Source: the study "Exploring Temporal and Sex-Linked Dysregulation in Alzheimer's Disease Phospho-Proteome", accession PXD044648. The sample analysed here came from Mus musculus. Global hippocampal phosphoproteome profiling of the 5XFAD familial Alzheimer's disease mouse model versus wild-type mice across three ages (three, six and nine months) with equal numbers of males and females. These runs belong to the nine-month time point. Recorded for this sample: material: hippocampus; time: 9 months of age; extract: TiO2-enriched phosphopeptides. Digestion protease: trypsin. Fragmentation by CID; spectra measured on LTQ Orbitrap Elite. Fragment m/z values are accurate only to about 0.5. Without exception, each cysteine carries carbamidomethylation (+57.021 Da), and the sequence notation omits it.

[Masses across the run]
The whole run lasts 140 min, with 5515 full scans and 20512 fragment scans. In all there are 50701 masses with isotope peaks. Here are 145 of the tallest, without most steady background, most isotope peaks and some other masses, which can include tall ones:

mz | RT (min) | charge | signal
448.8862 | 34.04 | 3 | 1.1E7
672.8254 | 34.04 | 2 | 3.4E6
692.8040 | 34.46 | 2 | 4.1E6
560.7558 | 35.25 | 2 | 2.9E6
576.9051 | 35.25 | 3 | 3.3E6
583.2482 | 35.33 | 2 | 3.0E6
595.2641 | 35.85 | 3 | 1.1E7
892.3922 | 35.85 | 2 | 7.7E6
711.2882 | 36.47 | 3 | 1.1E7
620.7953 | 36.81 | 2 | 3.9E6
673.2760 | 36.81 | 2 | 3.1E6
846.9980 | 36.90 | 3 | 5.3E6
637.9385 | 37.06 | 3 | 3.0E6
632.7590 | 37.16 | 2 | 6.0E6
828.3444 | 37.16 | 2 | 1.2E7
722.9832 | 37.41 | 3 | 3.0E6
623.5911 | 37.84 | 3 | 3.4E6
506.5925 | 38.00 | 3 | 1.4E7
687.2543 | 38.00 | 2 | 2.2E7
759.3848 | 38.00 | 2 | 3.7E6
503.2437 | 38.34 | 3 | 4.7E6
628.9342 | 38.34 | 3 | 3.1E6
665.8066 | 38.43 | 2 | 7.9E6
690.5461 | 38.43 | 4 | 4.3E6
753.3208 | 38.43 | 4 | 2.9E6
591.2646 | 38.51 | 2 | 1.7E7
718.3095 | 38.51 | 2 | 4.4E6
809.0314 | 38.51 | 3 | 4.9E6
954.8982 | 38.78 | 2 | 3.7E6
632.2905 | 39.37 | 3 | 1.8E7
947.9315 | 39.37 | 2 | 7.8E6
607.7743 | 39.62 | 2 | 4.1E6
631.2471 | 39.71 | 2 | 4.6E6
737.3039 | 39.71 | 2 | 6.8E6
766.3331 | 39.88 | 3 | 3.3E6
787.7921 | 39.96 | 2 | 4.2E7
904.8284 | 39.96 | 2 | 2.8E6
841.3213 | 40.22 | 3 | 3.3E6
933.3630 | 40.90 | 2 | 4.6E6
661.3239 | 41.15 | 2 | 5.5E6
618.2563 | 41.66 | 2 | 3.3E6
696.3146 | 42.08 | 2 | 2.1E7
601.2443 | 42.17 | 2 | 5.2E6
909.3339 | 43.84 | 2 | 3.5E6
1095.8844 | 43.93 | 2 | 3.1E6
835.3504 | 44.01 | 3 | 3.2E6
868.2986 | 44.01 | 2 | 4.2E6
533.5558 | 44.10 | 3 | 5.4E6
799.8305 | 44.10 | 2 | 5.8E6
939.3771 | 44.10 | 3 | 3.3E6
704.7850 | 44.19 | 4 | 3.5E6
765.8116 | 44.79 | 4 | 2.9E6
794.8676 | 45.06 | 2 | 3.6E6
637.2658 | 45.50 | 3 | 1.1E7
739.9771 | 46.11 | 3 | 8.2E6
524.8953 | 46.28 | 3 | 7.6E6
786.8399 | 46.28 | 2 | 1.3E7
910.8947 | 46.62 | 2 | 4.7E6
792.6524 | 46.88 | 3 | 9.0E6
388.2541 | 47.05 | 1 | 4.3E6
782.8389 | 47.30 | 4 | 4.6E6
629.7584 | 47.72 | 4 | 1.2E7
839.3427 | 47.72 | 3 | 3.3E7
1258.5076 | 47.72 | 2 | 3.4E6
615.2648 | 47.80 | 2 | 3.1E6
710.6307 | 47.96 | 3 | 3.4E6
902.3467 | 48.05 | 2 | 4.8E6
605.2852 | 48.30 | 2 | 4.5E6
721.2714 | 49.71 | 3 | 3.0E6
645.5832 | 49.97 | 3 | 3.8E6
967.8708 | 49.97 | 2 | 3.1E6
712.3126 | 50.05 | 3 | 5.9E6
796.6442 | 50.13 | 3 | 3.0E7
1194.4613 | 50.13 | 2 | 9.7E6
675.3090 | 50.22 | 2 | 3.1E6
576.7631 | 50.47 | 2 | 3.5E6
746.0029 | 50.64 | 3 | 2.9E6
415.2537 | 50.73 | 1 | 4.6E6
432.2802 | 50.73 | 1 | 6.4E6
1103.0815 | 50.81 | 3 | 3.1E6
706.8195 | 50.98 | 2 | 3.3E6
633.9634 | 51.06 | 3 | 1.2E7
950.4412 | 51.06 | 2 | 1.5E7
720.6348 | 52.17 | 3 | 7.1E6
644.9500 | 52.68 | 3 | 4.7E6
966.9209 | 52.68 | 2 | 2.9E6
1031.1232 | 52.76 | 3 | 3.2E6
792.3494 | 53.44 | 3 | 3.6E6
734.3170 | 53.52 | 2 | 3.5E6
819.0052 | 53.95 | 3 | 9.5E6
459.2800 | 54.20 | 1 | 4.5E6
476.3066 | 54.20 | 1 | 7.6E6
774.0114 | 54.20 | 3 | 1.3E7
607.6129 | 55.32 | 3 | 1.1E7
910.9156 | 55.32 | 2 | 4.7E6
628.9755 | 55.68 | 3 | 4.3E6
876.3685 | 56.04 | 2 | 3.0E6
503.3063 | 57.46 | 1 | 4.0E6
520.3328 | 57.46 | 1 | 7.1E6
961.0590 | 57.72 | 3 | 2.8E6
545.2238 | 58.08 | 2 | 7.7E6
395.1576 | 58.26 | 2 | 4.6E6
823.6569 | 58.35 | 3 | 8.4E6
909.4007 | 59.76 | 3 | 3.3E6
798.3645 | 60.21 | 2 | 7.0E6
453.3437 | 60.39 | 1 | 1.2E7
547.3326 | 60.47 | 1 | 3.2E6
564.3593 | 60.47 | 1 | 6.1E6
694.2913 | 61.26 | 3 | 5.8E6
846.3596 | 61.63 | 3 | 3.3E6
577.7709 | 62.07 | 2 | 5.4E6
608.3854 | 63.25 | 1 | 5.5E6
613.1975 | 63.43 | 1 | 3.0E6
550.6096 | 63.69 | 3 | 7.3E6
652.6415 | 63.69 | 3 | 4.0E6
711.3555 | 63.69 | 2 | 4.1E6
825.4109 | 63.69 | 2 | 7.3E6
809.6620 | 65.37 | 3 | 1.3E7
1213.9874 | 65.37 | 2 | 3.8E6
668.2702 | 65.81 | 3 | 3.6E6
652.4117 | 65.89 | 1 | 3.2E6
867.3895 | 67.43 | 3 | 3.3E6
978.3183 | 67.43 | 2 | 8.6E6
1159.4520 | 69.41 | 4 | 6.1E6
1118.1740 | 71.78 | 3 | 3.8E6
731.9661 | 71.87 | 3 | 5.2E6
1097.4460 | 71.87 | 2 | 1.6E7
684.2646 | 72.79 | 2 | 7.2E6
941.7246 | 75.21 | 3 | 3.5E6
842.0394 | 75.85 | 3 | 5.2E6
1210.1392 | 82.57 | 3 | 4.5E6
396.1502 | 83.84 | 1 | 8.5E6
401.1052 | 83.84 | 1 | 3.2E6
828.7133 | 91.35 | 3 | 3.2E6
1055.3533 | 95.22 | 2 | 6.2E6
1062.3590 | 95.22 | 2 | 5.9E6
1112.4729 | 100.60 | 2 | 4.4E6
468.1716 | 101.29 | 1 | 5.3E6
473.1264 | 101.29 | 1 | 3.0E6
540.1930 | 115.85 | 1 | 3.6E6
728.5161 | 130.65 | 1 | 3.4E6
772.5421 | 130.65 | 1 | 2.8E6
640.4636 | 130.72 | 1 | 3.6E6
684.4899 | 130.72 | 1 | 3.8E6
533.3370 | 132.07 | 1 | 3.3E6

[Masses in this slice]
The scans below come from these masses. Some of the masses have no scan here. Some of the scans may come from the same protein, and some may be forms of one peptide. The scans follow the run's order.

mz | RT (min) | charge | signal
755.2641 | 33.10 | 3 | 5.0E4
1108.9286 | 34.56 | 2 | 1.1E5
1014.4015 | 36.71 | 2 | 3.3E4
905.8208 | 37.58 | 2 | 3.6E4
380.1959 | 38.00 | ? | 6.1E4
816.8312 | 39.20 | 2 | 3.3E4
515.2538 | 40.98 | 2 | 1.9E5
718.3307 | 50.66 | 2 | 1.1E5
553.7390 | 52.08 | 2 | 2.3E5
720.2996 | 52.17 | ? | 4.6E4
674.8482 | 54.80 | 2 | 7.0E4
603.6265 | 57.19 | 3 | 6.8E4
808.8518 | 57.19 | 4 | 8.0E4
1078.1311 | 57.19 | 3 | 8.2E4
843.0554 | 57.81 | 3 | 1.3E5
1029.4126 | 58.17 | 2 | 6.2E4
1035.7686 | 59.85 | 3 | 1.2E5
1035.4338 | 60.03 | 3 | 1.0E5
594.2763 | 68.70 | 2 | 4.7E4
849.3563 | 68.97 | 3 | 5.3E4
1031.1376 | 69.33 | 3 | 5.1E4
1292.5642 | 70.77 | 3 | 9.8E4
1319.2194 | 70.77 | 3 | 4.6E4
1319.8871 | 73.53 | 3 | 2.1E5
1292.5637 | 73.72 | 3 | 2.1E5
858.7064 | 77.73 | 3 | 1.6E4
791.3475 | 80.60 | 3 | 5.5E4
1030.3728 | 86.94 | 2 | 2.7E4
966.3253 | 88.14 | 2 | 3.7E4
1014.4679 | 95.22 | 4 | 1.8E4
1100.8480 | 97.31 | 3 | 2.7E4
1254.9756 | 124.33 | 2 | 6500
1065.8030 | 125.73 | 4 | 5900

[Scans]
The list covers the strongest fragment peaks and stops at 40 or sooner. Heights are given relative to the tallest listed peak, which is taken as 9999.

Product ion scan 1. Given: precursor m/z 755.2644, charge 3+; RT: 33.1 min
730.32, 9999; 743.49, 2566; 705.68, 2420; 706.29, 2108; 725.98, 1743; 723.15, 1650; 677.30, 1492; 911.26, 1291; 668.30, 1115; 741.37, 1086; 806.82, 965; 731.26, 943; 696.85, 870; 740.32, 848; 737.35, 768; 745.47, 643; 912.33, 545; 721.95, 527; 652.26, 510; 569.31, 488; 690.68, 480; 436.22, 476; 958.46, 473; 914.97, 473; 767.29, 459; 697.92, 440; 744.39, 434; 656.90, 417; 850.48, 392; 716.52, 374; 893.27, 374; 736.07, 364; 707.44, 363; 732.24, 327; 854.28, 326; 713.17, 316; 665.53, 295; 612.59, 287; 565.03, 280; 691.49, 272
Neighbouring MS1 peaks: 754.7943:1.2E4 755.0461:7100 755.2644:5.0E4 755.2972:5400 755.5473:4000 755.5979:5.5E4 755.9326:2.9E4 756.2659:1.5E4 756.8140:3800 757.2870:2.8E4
Peak annotations: 436.22 = y4, 569.31 = b10++, 652.26 = y6, 668.30 = b12-H2O++, 677.30 = b12++ or b6, 696.85 = b13-H2O++, 705.68 = b13++, 740.32 = b14-H2O++, 767.29 = y7, 806.82 = b15++, 854.28 = y8, 911.26 = y9, 912.33 = y9 isotope, 958.46 = b18++
Hits:
1. AEGHS[Phospho]DEESDSEGSDSESSSR, 50%
2. AEGHSDEES[Phospho]DSEGSDSESSSR, 35%
3. AEGHSDEESDS[Phospho]EGSDSESSSR, 15%
Too few site-determining ions to place the modification firmly.

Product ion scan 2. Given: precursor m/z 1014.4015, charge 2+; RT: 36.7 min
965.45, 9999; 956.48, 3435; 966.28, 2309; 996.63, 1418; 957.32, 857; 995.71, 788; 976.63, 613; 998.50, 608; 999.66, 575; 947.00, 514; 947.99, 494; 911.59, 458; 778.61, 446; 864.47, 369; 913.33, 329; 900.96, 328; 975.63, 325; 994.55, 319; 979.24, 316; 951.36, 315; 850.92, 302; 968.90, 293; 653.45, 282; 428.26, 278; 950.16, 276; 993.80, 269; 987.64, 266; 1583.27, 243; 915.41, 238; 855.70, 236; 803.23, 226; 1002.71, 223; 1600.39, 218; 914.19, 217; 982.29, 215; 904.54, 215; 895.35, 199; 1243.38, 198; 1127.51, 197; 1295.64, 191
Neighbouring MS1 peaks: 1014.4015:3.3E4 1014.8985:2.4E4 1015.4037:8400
Peak annotations: 428.26 = y4, 653.45 = y6, 803.23 = b8-H3PO4, 864.47 = y18-H3PO4++, 911.59 = y10, 913.33 = y18++, 965.45 = precursor-H3PO4++, 998.50 = y11, 1127.51 = y12
Hits:
1. AMGDEDS[Phospho]DESGGGSPKPSPK, 80%
2. another sequence or form, 20%

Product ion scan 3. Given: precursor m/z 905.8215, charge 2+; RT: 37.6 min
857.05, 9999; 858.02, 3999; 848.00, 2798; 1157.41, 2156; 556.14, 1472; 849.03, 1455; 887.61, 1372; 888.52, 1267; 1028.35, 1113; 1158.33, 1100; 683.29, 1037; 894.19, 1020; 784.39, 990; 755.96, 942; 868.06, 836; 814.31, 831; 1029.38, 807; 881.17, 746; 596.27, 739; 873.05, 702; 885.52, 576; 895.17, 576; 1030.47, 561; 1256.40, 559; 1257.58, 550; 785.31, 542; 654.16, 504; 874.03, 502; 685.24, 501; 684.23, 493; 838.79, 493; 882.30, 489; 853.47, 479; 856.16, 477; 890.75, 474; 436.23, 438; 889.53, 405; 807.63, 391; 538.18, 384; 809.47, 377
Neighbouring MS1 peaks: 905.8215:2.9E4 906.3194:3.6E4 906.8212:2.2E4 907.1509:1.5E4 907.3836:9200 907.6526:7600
Peak annotations: 436.23 = y4, 538.18 = b5-NH3, 556.14 = b6-H3PO4, 596.27 = y5, 654.16 = b6, 683.29 = y6, 684.23 = y6 isotope, 685.24 = b7-H3PO4, 755.96 = y14-H3PO4++, 784.39 = y7, 785.31 = y7 isotope, 814.31 = b8-H3PO4, 857.05 = precursor-H3PO4++, 894.19 = b8-H2O, 895.17 = b8-H2O isotope, 1028.35 = y9, 1029.38 = y9 isotope, 1157.41 = y10, 1158.33 = y10 isotope, 1256.40 = y11, 1257.58 = y11 isotope
Hits:
1. DSGS[Phospho]QVEEDTSCSDSK, 75%
2. DS[Phospho]GSQVEEDTSCSDSK, 25%
Too few site-determining ions to place the modification firmly.

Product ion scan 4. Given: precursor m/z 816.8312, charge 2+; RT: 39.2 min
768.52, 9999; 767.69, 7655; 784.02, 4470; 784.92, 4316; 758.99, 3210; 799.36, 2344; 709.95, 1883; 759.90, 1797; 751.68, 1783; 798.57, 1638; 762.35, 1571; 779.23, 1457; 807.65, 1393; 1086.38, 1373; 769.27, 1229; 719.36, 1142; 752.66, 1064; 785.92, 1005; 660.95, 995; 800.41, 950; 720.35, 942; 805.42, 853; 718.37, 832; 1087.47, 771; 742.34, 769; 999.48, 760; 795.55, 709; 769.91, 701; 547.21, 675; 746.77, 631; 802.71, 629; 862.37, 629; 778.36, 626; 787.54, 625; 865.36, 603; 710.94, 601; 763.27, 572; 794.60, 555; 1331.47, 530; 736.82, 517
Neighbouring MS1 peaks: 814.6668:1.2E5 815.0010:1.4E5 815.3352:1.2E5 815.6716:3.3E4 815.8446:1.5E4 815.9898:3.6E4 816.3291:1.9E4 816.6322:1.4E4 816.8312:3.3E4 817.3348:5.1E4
Peak annotations: 547.21 = b5, 660.95 = y14-H3PO4++, 709.95 = y14++, 718.37 = y15-H3PO4++, 742.34 = y7, 762.35 = b8, 763.27 = b8 isotope, 767.69 = precursor-H3PO4++, 807.65 = precursor-H2O++, 999.48 = y10, 1086.38 = y11, 1087.47 = y11 isotope, 1331.47 = b14-H3PO4
Hits:
1. VDCTASGAENSGS[Phospho]LGK, 45%
2. VDCTASGAENS[Phospho]GSLGK, 40%
Too few site-determining ions to place the modification firmly.

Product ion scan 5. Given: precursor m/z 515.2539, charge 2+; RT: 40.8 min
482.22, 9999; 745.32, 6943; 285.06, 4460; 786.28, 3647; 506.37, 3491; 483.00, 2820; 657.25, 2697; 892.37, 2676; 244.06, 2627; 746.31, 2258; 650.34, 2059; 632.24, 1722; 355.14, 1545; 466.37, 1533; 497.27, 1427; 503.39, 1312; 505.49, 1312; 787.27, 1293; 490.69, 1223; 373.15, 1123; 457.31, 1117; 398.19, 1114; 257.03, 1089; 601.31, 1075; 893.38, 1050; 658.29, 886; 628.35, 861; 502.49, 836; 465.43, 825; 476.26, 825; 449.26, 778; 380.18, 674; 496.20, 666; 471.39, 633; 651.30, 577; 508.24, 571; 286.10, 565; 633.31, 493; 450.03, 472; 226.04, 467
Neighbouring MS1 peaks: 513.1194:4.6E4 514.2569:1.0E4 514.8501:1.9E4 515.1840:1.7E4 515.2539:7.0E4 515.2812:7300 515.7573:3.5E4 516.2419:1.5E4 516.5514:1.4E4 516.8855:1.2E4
Peak annotations: 226.04 = y2-H2O, 244.06 = y2, 257.03 = a2, 285.06 = b2, 355.14 = y3-H2O, 373.15 = y3, 380.18 = b3-H2O, 398.19 = b3, 506.37 = precursor-H2O++, 632.24 = y6, 633.31 = y6 isotope, 657.25 = b6, 658.29 = b6 isotope, 745.32 = y7, 746.31 = y7 isotope, 786.28 = b7, 787.27 = b7 isotope, 892.37 = y8, 893.38 = y8 isotope
Hits:
1. HFISGDEPK, 99%

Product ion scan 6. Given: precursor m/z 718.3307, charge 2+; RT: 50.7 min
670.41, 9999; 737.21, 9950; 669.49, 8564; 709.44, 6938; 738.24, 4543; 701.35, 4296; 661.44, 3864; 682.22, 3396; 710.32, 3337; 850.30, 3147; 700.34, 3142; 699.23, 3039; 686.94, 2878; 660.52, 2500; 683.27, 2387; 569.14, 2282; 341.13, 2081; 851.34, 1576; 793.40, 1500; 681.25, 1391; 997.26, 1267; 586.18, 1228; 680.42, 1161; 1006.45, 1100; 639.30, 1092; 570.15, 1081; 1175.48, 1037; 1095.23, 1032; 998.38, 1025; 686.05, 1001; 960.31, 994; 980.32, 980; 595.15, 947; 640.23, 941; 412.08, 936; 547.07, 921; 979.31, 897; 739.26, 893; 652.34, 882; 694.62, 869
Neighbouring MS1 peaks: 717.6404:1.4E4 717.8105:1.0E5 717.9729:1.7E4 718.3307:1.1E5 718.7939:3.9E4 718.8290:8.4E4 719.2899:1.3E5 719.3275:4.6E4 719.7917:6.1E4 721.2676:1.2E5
Peak annotations: 341.13 = b3-NH3, 569.14 = b5-NH3, 570.15 = b5-NH3 isotope, 586.18 = b5, 639.30 = y6-H3PO4, 669.49 = precursor-H3PO4++, 681.25 = b6-H2O, 682.22 = b6-NH3, 699.23 = b6, 709.44 = precursor-H2O++, 737.21 = y6, 738.24 = y6 isotope, 850.30 = y7, 851.34 = y7 isotope, 979.31 = y8, 980.32 = y9-H3PO4, 1175.48 = y10-H2O
Hits:
1. QNDVEIPS[Phospho]PTQK, 90%
2. QNDVEIPSPT[Phospho]QK, 5%
Too few site-determining ions to place the modification firmly.

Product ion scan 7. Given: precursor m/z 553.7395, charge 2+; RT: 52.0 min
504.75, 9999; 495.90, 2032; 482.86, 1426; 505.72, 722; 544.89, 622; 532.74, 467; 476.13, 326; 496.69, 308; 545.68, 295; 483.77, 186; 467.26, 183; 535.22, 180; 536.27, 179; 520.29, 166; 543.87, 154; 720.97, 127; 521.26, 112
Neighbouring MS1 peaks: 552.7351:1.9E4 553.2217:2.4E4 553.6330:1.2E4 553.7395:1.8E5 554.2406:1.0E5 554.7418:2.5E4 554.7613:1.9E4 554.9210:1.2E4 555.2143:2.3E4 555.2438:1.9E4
Peak annotations: 476.13 = b4, 504.75 = precursor-H3PO4++, 544.89 = precursor-H2O++
Hits:
1. [Acetyl]-MNTSFT[Phospho]RK, 65%
2. [Acetyl]-MNTS[Phospho]FTRK, 20%
3. [Acetyl]-MNT[Phospho]SFTRK, 10%
Too few site-determining ions to place the modification firmly.

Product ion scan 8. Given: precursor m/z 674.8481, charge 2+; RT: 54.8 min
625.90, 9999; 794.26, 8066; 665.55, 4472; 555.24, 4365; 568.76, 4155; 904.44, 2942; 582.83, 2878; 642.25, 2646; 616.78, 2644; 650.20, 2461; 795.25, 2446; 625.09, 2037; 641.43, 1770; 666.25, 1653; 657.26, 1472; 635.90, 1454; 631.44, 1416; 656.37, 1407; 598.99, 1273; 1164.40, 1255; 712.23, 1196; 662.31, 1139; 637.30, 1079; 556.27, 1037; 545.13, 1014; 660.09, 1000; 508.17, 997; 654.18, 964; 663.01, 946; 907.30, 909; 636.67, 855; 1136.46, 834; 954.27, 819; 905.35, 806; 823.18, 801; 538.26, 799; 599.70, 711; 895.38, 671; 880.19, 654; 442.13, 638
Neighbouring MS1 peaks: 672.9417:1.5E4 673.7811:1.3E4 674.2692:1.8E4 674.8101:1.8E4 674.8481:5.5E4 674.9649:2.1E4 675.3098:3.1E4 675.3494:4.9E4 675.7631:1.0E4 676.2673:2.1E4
Peak annotations: 442.13 = b4, 538.26 = b5-NH3, 555.24 = b5, 556.27 = b5 isotope, 568.76 = y11++, 625.90 = precursor-H3PO4++, 665.55 = precursor-H2O++, 794.26 = y8, 795.25 = y8 isotope, 907.30 = y9, 1136.46 = y11
Hits:
1. VITQIPGATS[Phospho]PGK, 80%
2. VITQIPGAT[Phospho]SPGK, 15%
Too few site-determining ions to place the modification firmly.

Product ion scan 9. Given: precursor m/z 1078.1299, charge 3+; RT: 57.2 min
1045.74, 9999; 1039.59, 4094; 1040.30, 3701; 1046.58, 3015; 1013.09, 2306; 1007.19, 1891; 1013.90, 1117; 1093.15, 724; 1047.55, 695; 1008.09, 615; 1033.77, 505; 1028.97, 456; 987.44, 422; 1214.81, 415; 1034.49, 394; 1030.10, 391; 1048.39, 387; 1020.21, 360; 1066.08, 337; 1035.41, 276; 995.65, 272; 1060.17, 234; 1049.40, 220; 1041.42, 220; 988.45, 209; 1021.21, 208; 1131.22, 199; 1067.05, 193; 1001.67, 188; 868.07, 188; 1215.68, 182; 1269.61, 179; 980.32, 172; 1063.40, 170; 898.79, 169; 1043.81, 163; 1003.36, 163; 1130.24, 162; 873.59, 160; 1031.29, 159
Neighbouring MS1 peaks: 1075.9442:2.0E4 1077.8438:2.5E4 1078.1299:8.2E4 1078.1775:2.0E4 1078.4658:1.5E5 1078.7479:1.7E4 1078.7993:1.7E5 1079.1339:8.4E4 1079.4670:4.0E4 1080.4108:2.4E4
Peak annotations: nothing assigned
Hits: unknown

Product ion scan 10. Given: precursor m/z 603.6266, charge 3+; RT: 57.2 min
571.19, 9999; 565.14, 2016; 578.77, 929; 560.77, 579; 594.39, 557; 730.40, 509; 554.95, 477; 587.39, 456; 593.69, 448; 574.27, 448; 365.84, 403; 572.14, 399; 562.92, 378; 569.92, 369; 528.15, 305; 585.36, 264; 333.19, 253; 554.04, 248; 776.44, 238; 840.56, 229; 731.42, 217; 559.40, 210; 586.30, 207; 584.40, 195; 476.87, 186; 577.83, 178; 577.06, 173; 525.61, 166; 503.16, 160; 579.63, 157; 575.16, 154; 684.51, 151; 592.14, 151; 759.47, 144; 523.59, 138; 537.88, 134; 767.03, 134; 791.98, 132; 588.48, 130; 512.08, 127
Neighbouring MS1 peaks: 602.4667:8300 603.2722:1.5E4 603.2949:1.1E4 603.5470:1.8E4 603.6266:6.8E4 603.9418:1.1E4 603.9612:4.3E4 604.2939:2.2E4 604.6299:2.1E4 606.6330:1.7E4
Peak annotations: 333.19 = b6-H3PO4++, 562.92 = b11-H3PO4++, 571.19 = precursor-H3PO4+++, 587.39 = y5, 588.48 = y5 isotope
Hits:
1. RERPGS[Phospho]TGEGDLVSLR, 80%
2. RERPGST[Phospho]GEGDLVSLR, 10%
Too few site-determining ions to place the modification firmly.

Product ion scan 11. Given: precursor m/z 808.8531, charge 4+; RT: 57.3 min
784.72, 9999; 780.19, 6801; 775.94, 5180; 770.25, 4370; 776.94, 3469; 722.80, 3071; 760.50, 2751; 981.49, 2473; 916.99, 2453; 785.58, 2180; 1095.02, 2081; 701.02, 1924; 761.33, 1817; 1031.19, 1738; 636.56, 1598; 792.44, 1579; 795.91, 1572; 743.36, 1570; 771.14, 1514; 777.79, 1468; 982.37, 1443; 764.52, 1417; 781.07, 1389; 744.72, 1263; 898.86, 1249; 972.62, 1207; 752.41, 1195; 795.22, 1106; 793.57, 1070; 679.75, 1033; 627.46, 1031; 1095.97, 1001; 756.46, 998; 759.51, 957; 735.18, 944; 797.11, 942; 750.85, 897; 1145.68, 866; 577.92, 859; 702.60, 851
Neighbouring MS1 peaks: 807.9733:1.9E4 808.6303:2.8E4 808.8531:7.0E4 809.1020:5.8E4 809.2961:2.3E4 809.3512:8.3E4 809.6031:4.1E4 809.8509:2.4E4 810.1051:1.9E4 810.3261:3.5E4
Peak annotations: 636.56 = b14++, 679.75 = y11++, 701.02 = b15++, 744.72 = b16++, 784.72 = precursor-H3PO4++++, 795.22 = b17++, 916.99 = y16++, 981.49 = y17++, 1031.19 = y18++, 1095.02 = y20++, 1145.68 = y21++
Hits:
1. KAEGATLSNATGAVESTSQAGDRGS[Phospho]VSS[Phospho]YDR, 15%
2. KAEGATLSNATGAVESTSQAGDRGSVS[Phospho]S[Phospho]YDR, 10%
3. KAEGATLSNATGAVESTSQAGDRGS[Phospho]VS[Phospho]SYDR, 10%
4. KAEGATLSNATGAVESTS[Phospho]QAGDRGS[Phospho]VSSYDR, 5%
5. another sequence or form, 60%
Too few site-determining ions to place the modification firmly.

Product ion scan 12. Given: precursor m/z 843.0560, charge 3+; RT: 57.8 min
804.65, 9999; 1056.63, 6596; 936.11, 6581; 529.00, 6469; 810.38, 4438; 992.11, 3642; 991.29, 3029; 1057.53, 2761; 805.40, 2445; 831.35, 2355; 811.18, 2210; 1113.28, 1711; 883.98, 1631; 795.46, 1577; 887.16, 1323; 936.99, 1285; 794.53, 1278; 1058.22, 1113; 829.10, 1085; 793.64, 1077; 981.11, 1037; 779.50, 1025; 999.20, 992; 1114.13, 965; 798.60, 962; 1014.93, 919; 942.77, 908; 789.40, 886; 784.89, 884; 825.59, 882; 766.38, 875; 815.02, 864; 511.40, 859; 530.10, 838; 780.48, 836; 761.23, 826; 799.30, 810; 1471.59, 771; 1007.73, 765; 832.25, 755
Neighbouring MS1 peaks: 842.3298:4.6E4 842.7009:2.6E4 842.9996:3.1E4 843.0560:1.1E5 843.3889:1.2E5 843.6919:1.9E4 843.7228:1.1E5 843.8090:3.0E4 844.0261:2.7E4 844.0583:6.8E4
Peak annotations: 529.00 = y9++ or b6, 779.50 = y14-H3PO4++, 784.89 = y13++ or b15++, 810.38 = precursor-H3PO4+++, 831.35 = y7, 832.25 = y7 isotope, 887.16 = y16-H3PO4++, 936.11 = y16++, 1007.73 = y18-H3PO4++, 1056.63 = y9 or y18++, 1113.28 = y19++, 1471.59 = b14
Hits:
1. SGSALLQSQSS[Phospho]TEDPKDEPTELK, 40%
2. SGSALLQSQS[Phospho]STEDPKDEPTELK, 20%
3. SGSALLQSQSST[Phospho]EDPKDEPTELK, 15%
4. SGSALLQS[Phospho]QSSTEDPKDEPTELK, 10%
5. another sequence or form, 15%
Too few site-determining ions to place the modification firmly.

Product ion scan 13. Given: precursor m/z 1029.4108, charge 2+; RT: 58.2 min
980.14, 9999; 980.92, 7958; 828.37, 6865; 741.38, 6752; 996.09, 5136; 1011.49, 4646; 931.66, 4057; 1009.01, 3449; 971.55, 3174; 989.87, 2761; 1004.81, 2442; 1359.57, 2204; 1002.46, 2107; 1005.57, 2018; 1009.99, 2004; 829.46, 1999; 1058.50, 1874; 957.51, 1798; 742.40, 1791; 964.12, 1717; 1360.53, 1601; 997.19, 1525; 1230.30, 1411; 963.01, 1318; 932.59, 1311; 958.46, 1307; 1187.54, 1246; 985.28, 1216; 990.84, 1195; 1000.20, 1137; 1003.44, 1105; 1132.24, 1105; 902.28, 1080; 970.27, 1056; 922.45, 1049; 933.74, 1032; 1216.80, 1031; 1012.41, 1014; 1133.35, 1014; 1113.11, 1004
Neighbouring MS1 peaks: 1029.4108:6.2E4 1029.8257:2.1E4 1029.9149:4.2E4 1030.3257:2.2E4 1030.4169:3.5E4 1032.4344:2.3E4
Peak annotations: 741.38 = y6, 742.40 = y6 isotope, 828.37 = y7, 829.46 = y7 isotope, 902.28 = b9-H3PO4, 957.51 = y8, 958.46 = y8 isotope, 980.14 = precursor-H3PO4++, 1000.20 = b9, 1058.50 = y9, 1187.54 = y10, 1230.30 = b11, 1359.57 = y12, 1360.53 = y12 isotope
Hits:
1. ESDS[Phospho]AEGDETESPEQLVR, 45%
2. ES[Phospho]DSAEGDETESPEQLVR, 45%
Too few site-determining ions to place the modification firmly.

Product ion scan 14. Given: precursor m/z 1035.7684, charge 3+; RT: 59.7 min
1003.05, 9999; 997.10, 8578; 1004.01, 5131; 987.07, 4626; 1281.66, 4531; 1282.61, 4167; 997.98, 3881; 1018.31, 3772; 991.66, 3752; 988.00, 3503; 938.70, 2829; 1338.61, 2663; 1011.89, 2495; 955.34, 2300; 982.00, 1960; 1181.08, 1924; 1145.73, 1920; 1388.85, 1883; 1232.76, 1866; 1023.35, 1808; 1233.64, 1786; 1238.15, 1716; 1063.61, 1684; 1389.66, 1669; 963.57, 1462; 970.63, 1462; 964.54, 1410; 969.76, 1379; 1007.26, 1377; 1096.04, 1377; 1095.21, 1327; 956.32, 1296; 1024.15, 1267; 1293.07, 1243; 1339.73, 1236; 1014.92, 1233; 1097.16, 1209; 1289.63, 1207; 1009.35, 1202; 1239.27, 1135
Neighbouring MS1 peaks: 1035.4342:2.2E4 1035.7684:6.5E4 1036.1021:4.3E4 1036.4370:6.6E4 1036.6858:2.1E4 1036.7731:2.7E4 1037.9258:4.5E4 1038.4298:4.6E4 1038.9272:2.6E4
Peak annotations: 1003.05 = precursor-H3PO4+++, 1095.21 = y20++, 1145.73 = y21++, 1181.08 = y22++ or b24-H2O++, 1232.76 = y24-H3PO4++, 1238.15 = y23++, 1281.66 = y24++, 1388.85 = y26++
Hits:
1. AEGATLSNATGAVES[Phospho]TSQAGDRGS[Phospho]VSSYDR picked at isotope +1, 10%
2. AEGATLSNATGAVESTS[Phospho]QAGDRGS[Phospho]VSSYDR picked at isotope +1, 10%
3. AEGATLSNATGAVES[Phospho]TSQAGDRGSVS[Phospho]SYDR picked at isotope +1, 5%
4. AEGATLSNATGAVESTS[Phospho]QAGDRGSVS[Phospho]SYDR picked at isotope +1, 5%
5. another sequence or form, 70%
Too few site-determining ions to place the modification firmly.

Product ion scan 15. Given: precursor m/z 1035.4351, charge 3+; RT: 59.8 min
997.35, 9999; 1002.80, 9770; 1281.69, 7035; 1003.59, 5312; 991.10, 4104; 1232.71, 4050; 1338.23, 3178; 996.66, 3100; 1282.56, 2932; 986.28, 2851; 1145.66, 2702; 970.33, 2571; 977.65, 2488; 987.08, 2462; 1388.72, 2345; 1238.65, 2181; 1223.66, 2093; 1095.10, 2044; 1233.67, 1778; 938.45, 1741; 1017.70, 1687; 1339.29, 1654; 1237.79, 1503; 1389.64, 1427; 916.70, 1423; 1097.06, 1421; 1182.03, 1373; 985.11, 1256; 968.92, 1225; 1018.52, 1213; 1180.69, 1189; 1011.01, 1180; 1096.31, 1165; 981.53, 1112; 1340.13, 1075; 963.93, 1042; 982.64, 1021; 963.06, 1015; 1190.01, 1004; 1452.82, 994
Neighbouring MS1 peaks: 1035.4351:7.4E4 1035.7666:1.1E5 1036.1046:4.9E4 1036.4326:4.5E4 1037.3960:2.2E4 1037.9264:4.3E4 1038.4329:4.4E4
Peak annotations: 981.53 = y17++, 991.10 = b21-H2O++, 1002.80 = precursor-H3PO4+++, 1095.10 = y20++, 1145.66 = y21++, 1190.01 = b24++, 1232.71 = y24-H3PO4++, 1281.69 = y24++, 1338.23 = y25++, 1388.72 = y26++, 1452.82 = y28++
Hits:
1. AEGATLSNATGAVES[Phospho]TSQAGDRGS[Phospho]VSSYDR, 10%
2. AEGATLSNATGAVESTS[Phospho]QAGDRGS[Phospho]VSSYDR, 10%
3. AEGATLSNATGAVES[Phospho]TSQAGDRGSVS[Phospho]SYDR, 5%
4. AEGATLSNATGAVESTSQAGDRGS[Phospho]VS[Phospho]SYDR, 5%
5. another sequence or form, 70%
Too few site-determining ions to place the modification firmly.

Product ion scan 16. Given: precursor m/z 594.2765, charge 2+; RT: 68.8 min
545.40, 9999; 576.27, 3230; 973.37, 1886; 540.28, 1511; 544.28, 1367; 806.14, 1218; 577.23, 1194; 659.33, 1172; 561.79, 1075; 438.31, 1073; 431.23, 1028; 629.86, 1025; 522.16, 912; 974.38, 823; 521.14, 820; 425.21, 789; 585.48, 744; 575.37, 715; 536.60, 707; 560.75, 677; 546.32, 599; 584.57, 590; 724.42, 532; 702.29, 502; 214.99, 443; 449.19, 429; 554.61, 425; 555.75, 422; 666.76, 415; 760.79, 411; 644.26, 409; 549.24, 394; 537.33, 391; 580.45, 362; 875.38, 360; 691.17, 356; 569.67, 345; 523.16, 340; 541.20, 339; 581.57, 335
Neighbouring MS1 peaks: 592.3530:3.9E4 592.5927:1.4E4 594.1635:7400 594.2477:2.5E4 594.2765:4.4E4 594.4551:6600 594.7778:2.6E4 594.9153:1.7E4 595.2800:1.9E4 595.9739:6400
Peak annotations: 214.99 = b2, 431.23 = y3 or b4-H3PO4, 438.31 = y7-H3PO4++, 544.28 = y4, 545.40 = precursor-H3PO4++, 644.26 = b5, 659.33 = y5 or b6-H3PO4, 875.38 = y7-H3PO4, 973.37 = y7, 974.38 = y7 isotope
Hits:
1. TLS[Phospho]FDLQQR, 99%

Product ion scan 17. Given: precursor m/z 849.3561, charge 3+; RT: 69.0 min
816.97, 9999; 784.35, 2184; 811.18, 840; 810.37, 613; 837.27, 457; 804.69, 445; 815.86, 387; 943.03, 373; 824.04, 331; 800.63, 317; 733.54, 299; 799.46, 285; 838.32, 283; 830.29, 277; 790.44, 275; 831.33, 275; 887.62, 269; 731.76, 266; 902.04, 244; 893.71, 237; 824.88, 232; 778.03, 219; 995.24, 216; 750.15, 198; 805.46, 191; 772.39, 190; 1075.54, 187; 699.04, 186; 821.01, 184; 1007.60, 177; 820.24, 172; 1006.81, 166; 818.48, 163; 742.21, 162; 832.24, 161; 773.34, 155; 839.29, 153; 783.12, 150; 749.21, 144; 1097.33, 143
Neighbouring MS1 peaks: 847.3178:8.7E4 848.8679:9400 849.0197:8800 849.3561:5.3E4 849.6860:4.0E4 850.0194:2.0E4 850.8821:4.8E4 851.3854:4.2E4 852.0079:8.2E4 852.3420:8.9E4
Peak annotations: 811.18 = y6, 816.97 = precursor-H3PO4+++
Hits:
1. [Gln->pyro-Glu]-QLEYQQFEDDKLSQRSS[Phospho]SS[Phospho]K, 10%
2. [Gln->pyro-Glu]-QLEYQQFEDDKLSQRS[Phospho]SSS[Phospho]K, 10%
3. [Gln->pyro-Glu]-QLEYQQFEDDKLSQRSSS[Phospho]S[Phospho]K, 10%
4. [Gln->pyro-Glu]-QLEYQQFEDDKLSQRSS[Phospho]S[Phospho]SK, 10%
5. another sequence or form, 60%
Too few site-determining ions to place the modification firmly.

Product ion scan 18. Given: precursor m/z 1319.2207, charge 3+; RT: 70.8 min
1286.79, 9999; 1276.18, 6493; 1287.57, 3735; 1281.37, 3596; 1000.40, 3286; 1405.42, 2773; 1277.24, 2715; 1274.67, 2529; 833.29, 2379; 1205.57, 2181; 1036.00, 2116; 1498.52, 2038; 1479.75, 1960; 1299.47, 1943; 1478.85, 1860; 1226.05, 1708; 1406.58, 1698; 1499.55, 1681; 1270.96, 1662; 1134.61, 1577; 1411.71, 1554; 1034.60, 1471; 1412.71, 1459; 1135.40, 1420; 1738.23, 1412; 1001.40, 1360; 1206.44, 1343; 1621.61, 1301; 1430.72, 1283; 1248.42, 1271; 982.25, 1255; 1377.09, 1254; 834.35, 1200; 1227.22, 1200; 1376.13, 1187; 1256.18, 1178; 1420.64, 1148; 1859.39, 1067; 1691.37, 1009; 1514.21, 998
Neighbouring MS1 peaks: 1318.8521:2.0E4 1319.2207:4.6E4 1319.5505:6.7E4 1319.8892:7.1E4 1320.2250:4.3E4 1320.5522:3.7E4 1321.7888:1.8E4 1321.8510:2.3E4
Peak annotations: 833.29 = y7, 834.35 = y7 isotope, 982.25 = y8-H2O, 1000.40 = y8, 1001.40 = y8 isotope, 1034.60 = y18++, 1036.00 = y19-H3PO4++, 1134.61 = b11, 1205.57 = b12, 1206.44 = b12 isotope, 1256.18 = b24-H2O++, 1276.18 = y22++, 1281.37 = y11-H2O, 1286.79 = precursor-H3PO4+++, 1299.47 = y11, 1376.13 = y24++, 1405.42 = b14, 1406.58 = b14 isotope, 1411.71 = y25++, 1478.85 = b28++, 1498.52 = y13, 1499.55 = y13 isotope
Hits:
1. APSPEPPTEEVAAETNS[Phospho]TPDDLEAQDALS[Phospho]PETTEEK, 35%
2. APSPEPPTEEVAAETNST[Phospho]PDDLEAQDALS[Phospho]PETTEEK, 30%
3. APSPEPPTEEVAAET[Phospho]NSTPDDLEAQDALS[Phospho]PETTEEK, 20%
4. another sequence or form, 15%
Too few site-determining ions to place the modification firmly.

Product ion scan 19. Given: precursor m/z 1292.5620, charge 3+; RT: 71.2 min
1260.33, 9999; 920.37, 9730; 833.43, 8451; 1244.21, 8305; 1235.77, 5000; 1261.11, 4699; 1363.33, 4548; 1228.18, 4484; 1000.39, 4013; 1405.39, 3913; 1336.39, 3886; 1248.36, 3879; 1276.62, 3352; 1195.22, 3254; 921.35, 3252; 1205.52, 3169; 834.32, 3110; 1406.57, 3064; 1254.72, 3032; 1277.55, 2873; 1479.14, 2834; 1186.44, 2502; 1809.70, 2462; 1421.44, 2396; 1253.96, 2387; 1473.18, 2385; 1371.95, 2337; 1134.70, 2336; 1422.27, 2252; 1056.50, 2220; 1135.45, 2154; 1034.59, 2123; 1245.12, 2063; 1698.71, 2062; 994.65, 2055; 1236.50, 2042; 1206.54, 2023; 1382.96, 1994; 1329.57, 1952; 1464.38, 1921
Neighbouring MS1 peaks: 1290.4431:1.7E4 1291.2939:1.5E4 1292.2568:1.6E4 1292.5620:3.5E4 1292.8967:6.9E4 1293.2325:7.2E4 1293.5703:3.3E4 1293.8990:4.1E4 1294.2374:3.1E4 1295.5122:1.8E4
Peak annotations: 833.43 = y7, 834.32 = y7 isotope, 920.37 = y8, 921.35 = y8 isotope, 994.65 = y18++, 1134.70 = b11, 1205.52 = b12, 1206.54 = b12 isotope, 1235.77 = y22++, 1260.33 = precursor-H3PO4+++, 1276.62 = b13, 1277.55 = b13 isotope, 1336.39 = y24++, 1371.95 = y25++ or y26-H3PO4++, 1405.39 = b14, 1406.57 = b14 isotope, 1421.44 = y26++, 1473.18 = b29-H3PO4++
Hits:
1. APSPEPPTEEVAAETNST[Phospho]PDDLEAQDALSPETTEEK, 25%
2. APSPEPPTEEVAAETNS[Phospho]TPDDLEAQDALSPETTEEK, 20%
3. APSPEPPTEEVAAETNSTPDDLEAQDALS[Phospho]PETTEEK, 15%
4. another sequence or form, 40%
Too few site-determining ions to place the modification firmly.

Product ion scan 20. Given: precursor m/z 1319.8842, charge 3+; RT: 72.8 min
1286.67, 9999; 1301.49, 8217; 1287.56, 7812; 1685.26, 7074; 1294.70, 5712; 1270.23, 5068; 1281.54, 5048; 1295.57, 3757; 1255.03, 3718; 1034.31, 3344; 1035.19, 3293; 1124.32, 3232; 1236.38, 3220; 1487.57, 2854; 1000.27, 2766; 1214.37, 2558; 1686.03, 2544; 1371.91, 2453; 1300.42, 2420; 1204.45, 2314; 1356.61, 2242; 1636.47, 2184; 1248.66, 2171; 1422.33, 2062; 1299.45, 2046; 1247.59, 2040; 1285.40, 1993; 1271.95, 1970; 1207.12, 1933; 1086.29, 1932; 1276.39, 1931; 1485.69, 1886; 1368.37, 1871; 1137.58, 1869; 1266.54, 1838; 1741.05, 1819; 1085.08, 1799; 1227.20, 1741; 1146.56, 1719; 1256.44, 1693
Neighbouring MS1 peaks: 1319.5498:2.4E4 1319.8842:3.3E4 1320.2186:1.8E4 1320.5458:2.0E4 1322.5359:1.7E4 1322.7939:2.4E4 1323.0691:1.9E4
Peak annotations: 1000.27 = y8, 1034.31 = y18++, 1085.08 = y19++, 1214.37 = b11, 1236.38 = y22++, 1285.40 = b12, 1286.67 = precursor-H3PO4+++, 1299.45 = y11, 1300.42 = y23++, 1356.61 = b13, 1371.91 = y25++ or y26-H3PO4++, 1422.33 = b27++, 1485.69 = y27++ or b14
Hits:
1. APS[Phospho]PEPPTEEVAAETNSTPDDLEAQDALS[Phospho]PETTEEK picked at isotope +2, 55%
2. APS[Phospho]PEPPTEEVAAETNSTPDDLEAQDALSPETT[Phospho]EEK picked at isotope +2, 5%
3. APS[Phospho]PEPPTEEVAAETNSTPDDLEAQDALSPET[Phospho]TEEK picked at isotope +2, 5%
4. APSPEPPT[Phospho]EEVAAETNSTPDDLEAQDALS[Phospho]PETTEEK picked at isotope +2, 5%
5. another sequence or form, 30%
Too few site-determining ions to place the modification firmly.

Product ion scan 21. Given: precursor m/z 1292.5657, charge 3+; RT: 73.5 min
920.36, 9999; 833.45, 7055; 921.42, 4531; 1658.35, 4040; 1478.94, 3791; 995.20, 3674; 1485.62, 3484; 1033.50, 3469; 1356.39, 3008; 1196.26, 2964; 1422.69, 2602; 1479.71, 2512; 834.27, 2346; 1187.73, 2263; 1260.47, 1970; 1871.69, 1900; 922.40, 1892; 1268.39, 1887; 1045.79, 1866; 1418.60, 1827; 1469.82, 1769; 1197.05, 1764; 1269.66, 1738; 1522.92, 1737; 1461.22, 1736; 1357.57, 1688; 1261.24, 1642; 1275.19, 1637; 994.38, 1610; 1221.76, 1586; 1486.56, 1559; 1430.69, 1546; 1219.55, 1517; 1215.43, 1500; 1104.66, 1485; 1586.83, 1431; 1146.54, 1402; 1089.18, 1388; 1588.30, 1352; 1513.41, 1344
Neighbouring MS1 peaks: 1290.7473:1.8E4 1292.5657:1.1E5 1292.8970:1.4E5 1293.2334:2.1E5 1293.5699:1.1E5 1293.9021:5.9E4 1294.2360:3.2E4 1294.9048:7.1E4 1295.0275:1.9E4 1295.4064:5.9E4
Peak annotations: 833.45 = y7, 834.27 = y7 isotope, 920.36 = y8, 921.42 = y8 isotope, 994.38 = y18++, 1033.50 = y9, 1104.66 = y10, 1196.26 = y22++, 1219.55 = y11, 1260.47 = y23++, 1356.39 = b13, 1357.57 = b13 isotope, 1418.60 = y13, 1469.82 = b28-H2O++, 1478.94 = b28++, 1485.62 = b14, 1486.56 = b14 isotope, 1513.41 = b29-H2O++, 1871.69 = b18-NH3
Hits:
1. APS[Phospho]PEPPTEEVAAETNSTPDDLEAQDALSPETTEEK, 75%
2. APSPEPPT[Phospho]EEVAAETNSTPDDLEAQDALSPETTEEK, 10%
3. another sequence or form, 15%
Too few site-determining ions to place the modification firmly.

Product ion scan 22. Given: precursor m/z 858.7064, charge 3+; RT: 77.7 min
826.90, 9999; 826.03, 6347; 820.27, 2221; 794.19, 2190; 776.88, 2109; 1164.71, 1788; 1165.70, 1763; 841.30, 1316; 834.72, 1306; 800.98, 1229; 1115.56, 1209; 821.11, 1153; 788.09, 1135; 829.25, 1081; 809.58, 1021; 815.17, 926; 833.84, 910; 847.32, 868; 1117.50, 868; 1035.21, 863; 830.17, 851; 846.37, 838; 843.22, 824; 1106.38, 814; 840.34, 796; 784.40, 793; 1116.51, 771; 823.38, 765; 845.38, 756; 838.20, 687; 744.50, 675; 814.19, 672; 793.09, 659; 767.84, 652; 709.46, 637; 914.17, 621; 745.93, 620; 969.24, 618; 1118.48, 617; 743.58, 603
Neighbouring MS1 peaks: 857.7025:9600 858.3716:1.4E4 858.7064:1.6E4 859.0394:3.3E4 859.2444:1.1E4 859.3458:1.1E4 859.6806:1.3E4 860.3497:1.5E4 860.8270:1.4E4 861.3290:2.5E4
Peak annotations: 776.88 = y20+++, 826.03 = precursor-H3PO4+++, 845.38 = b7-NH3, 1035.21 = y18++, 1164.71 = y20++
Hits:
1. VFVCDQLES[Phospho]PTGFCLDSAPSHK, 25%
2. VFVCDQLESPTGFCLDS[Phospho]APSHK, 15%
3. VFVCDQLESPTGFCLDSAPS[Phospho]HK, 15%
4. another sequence or form, 45%
Too few site-determining ions to place the modification firmly.

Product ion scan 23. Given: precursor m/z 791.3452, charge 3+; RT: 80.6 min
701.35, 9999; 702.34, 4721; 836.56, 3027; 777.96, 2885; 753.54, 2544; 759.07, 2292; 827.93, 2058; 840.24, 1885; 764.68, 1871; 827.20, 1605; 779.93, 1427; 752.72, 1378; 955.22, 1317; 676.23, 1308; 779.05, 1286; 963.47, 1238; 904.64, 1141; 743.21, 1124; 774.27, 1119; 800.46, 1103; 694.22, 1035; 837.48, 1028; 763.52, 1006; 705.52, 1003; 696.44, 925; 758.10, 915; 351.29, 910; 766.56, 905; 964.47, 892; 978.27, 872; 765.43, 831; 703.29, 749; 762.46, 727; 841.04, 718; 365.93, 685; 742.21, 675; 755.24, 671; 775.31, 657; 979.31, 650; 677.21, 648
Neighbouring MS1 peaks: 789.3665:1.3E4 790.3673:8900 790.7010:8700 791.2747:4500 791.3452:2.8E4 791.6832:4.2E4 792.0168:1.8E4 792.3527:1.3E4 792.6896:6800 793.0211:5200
Peak annotations: 351.29 = y6++, 676.23 = b6-H2O, 694.22 = b6, 696.44 = b13-H2O++, 701.35 = y6, 702.34 = y6 isotope, 705.52 = b13++, 759.07 = precursor-H3PO4+++, 777.96 = b14-H2O++, 800.46 = y7, 836.56 = b15++, 840.24 = y15++, 904.64 = y16++, 955.22 = y17++, 963.47 = y8, 964.47 = y8 isotope
Hits:
1. [Gln->pyro-Glu]-QNS[Phospho]ATESADSIEIYVPEAQTR, 75%
2. [Gln->pyro-Glu]-QNSAT[Phospho]ESADSIEIYVPEAQTR, 10%
3. another sequence or form, 15%
Too few site-determining ions to place the modification firmly.

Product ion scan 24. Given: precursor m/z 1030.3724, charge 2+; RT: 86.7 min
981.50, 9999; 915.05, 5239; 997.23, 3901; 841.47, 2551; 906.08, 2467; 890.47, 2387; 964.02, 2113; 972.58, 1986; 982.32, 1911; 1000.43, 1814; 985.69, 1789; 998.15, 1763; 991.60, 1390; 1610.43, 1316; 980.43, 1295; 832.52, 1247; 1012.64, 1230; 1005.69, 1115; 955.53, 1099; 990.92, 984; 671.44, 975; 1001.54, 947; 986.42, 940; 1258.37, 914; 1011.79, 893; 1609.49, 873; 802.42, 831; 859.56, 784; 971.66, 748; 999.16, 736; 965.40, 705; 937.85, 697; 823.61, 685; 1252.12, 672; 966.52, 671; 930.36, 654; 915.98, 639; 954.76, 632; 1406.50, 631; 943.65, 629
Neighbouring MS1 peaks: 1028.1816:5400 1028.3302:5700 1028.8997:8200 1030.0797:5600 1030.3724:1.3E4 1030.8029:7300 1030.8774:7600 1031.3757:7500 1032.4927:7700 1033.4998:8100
Peak annotations: 802.42 = y7, 841.47 = b15-H3PO4++, 890.47 = b15++, 915.05 = b16-H3PO4++, 930.36 = b8-H3PO4, 964.02 = b16++, 981.50 = precursor-H3PO4++, 1000.43 = a8, 1258.37 = b10, 1609.49 = b13
Hits:
1. KEESEES[Phospho]EDDM[Oxidation]GFGLFD, 55%
2. KEES[Phospho]EESEDDM[Oxidation]GFGLFD, 35%
Too few site-determining ions to place the modification firmly.

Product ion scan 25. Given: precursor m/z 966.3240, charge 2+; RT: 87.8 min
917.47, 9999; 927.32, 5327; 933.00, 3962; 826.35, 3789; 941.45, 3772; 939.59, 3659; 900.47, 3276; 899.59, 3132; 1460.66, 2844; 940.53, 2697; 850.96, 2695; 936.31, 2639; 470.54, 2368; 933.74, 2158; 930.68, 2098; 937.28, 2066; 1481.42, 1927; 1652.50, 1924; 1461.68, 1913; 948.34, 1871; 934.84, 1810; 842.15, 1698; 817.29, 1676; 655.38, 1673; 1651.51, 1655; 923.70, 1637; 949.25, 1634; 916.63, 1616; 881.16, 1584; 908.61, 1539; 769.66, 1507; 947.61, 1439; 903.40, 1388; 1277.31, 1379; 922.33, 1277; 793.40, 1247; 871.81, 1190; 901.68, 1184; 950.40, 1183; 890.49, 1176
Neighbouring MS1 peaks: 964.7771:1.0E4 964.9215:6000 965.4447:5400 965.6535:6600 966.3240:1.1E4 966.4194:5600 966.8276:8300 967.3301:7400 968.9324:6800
Peak annotations: 655.38 = y6, 900.47 = b7, 1277.31 = b10, 1481.42 = b12, 1651.51 = b14, 1652.50 = b14 isotope
Hits:
1. EESEES[Phospho]EDDM[Oxidation]GFGLFD, 60%
2. EES[Phospho]EESEDDM[Oxidation]GFGLFD, 30%
Too few site-determining ions to place the modification firmly.

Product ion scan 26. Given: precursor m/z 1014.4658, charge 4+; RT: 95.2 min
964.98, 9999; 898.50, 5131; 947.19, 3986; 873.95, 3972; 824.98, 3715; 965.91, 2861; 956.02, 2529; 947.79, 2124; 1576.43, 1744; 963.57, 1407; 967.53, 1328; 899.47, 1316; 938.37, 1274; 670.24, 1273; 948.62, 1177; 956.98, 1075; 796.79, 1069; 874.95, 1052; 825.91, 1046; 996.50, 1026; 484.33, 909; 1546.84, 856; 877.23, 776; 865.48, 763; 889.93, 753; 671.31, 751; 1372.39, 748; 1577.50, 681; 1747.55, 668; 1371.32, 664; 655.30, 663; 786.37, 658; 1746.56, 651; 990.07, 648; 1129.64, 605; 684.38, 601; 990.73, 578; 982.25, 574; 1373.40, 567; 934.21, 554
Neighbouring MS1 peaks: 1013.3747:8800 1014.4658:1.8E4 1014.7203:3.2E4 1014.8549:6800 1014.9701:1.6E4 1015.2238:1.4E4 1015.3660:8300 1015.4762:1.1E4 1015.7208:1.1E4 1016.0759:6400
Peak annotations: 484.33 = y9++, 670.24 = y6, 684.38 = y13++, 796.79 = y15++, 877.23 = y16++, 963.57 = b9, 967.53 = y9, 1546.84 = y27++
Hits:
1. QILPTPSLIPTIEEEDS[Phospho]DEDCPQGSQQPSLPDPVSR, 30%
2. QILPTPSLIPT[Phospho]IEEEDSDEDCPQGSQQPSLPDPVSR, 15%
3. QILPT[Phospho]PSLIPTIEEEDSDEDCPQGSQQPSLPDPVSR, 5%
4. another sequence or form, 50%
Too few site-determining ions to place the modification firmly.

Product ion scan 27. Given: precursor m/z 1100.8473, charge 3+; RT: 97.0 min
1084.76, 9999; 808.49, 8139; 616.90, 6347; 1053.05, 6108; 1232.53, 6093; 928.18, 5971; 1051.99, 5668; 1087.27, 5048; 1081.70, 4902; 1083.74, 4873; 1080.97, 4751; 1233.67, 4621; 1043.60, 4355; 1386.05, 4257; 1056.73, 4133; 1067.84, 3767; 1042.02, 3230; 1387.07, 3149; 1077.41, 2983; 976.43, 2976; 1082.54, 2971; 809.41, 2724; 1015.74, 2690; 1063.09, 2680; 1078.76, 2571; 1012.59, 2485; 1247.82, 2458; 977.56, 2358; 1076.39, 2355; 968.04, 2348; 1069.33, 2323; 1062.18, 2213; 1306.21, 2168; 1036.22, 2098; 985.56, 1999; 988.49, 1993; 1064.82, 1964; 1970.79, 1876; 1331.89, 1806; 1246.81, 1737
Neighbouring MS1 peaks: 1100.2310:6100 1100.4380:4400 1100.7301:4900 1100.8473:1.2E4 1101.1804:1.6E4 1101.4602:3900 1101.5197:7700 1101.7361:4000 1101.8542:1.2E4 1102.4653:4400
Peak annotations: 616.90 = y11++, 808.49 = y7, 809.41 = y7 isotope, 968.04 = y17++, 976.43 = b18-H2O++, 985.56 = b18++, 1067.84 = precursor-H3PO4+++, 1080.97 = y19++, 1083.74 = b20++, 1232.53 = y11, 1233.67 = y11 isotope, 1246.81 = b24-H3PO4++ or b23++, 1331.89 = y12, 1970.79 = b19-H3PO4
Hits:
1. VAGEAAETDS[Phospho]EPEPEPT[Phospho]VVPVDLPPLVVQR, 45%
2. VAGEAAET[Phospho]DSEPEPEPT[Phospho]VVPVDLPPLVVQR, 10%
3. another sequence or form, 45%
Too few site-determining ions to place the modification firmly.

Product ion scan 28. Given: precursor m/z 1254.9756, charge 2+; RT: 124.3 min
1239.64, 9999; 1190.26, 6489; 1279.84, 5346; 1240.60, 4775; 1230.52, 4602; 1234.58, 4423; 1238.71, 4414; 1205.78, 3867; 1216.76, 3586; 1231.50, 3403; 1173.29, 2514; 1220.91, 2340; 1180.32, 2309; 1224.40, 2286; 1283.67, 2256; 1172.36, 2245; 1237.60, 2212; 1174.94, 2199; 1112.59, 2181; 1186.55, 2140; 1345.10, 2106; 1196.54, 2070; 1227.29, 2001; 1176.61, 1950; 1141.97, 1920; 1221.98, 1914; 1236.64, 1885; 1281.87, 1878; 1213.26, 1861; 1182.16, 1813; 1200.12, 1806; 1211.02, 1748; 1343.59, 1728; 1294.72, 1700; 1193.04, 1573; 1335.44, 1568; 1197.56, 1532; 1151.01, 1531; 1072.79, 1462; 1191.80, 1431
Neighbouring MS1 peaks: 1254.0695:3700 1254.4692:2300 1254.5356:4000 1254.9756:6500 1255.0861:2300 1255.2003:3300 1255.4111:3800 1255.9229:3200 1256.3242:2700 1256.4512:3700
Peak annotations: nothing assigned
Hits: no reliable match

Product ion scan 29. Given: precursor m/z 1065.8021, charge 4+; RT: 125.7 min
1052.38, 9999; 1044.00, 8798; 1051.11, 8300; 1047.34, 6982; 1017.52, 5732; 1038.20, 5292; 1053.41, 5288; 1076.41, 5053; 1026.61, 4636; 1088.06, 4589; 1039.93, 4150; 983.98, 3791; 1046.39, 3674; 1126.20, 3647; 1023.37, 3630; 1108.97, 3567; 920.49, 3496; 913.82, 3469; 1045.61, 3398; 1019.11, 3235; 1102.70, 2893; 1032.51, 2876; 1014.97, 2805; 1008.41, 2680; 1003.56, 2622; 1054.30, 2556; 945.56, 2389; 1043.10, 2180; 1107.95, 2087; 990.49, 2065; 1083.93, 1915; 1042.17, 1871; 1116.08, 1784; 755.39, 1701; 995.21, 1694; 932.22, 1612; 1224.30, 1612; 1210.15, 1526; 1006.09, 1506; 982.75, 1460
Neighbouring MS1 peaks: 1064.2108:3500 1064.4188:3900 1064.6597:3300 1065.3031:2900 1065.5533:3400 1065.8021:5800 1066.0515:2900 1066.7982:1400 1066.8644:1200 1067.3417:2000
Peak annotations: nothing assigned
Hits: not identified

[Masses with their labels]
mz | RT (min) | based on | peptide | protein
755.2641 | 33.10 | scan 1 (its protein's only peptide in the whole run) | AEGHS[Phospho]DEESDSEGSDSESSSR (site uncertain) | Stk26 (rests on one peptide)
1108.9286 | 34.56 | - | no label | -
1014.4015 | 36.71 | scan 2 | AMGDEDS[Phospho]DESGGGSPKPSPK (uncertain) | Dlgap4, if the peptide is right
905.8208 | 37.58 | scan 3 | DSGS[Phospho]QVEEDTSCSDSK (site uncertain) | Pde4d
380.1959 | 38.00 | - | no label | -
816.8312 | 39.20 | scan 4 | VDCTASGAENSGS[Phospho]LGK (site uncertain) | Gprin1
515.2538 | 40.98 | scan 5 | HFISGDEPK | Cnp
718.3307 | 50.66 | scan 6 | QNDVEIPS[Phospho]PTQK (site uncertain) | a variant or close relative of Pde4d
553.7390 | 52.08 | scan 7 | [Acetyl]-MNTSFT[Phospho]RK (site uncertain) | Cnp
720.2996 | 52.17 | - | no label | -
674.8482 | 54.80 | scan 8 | VITQIPGATS[Phospho]PGK (site uncertain) | Gprin1
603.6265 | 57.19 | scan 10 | RERPGS[Phospho]TGEGDLVSLR (site uncertain) | Gprin1
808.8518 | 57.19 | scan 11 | KAEGATLSNATGAVESTSQAGDRGS[Phospho]VSS[Phospho]YDR (only a guess) | Pacsin1, if the peptide is right
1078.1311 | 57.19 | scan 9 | no label | -
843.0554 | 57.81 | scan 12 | SGSALLQSQSS[Phospho]TEDPKDEPTELK (site uncertain) | Rnf20
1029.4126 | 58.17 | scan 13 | ESDS[Phospho]AEGDETESPEQLVR (site uncertain) | Dennd1a
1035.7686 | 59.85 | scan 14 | AEGATLSNATGAVES[Phospho]TSQAGDRGS[Phospho]VSSYDR picked at isotope +1 (only a guess) | Pacsin1, if the peptide is right
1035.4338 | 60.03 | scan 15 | AEGATLSNATGAVES[Phospho]TSQAGDRGS[Phospho]VSSYDR (only a guess) | Pacsin1, if the peptide is right
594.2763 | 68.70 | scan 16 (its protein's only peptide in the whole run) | TLS[Phospho]FDLQQR | Necab2 (rests on one peptide)
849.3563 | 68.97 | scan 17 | [Gln->pyro-Glu]-QLEYQQFEDDKLSQRSS[Phospho]SS[Phospho]K (only a guess) | Epb41l3, if the peptide is right
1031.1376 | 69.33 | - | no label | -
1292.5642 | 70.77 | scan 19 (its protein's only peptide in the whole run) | APSPEPPTEEVAAETNST[Phospho]PDDLEAQDALSPETTEEK (only a guess) | Nckipsd, if the peptide is right (rests on one peptide)
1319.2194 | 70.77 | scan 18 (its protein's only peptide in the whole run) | APSPEPPTEEVAAETNS[Phospho]TPDDLEAQDALS[Phospho]PETTEEK (site uncertain) | Nckipsd (rests on one peptide)
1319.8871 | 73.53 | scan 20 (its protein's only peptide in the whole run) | APS[Phospho]PEPPTEEVAAETNSTPDDLEAQDALS[Phospho]PETTEEK picked at isotope +2 (uncertain) | Nckipsd, if the peptide is right (rests on one peptide)
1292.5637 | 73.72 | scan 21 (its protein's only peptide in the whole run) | APS[Phospho]PEPPTEEVAAETNSTPDDLEAQDALSPETTEEK (site uncertain) | Nckipsd (rests on one peptide)
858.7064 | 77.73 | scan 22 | VFVCDQLES[Phospho]PTGFCLDSAPSHK (only a guess) | Clmn, if the peptide is right
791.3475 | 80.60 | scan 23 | [Gln->pyro-Glu]-QNS[Phospho]ATESADSIEIYVPEAQTR (site uncertain) | Dlgap4
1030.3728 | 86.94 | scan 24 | KEESEES[Phospho]EDDM[Oxidation]GFGLFD (site uncertain) | Rplp1
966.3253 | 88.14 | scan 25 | EESEES[Phospho]EDDM[Oxidation]GFGLFD (site uncertain) | Rplp1
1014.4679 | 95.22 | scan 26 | QILPTPSLIPTIEEEDS[Phospho]DEDCPQGSQQPSLPDPVSR (only a guess) | a variant or close relative of Fam13c, if the peptide is right
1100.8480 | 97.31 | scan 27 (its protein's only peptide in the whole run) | VAGEAAETDS[Phospho]EPEPEPT[Phospho]VVPVDLPPLVVQR (only a guess) | Bloc1s3, if the peptide is right (rests on one peptide)
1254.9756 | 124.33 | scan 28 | no label | -
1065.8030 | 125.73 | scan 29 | no label | -

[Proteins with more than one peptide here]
- Scans 3 and 6: 2 peptides of Phosphodiesterase (Pde4d, E9PVU7) or of its close relatives.
- Scans 4, 8 and 10: 3 peptides of G protein-regulated inducer of neurite outgrowth 1 (Gprin1, Q3UNH4). These scans cover residues 154-169, 214-229 and 567-579 of its 932 residues.
- Scans 5 and 7: 2 peptides of 2',3'-cyclic-nucleotide 3'-phosphodiesterase (Cnp, P16330). These scans cover residues 1-8 and 224-232 of its 420 residues.
- Scans 24 and 25: 2 peptides of Large ribosomal subunit protein P1 (Rplp1, P47955). These scans cover residues 98-114 of its 114 residues.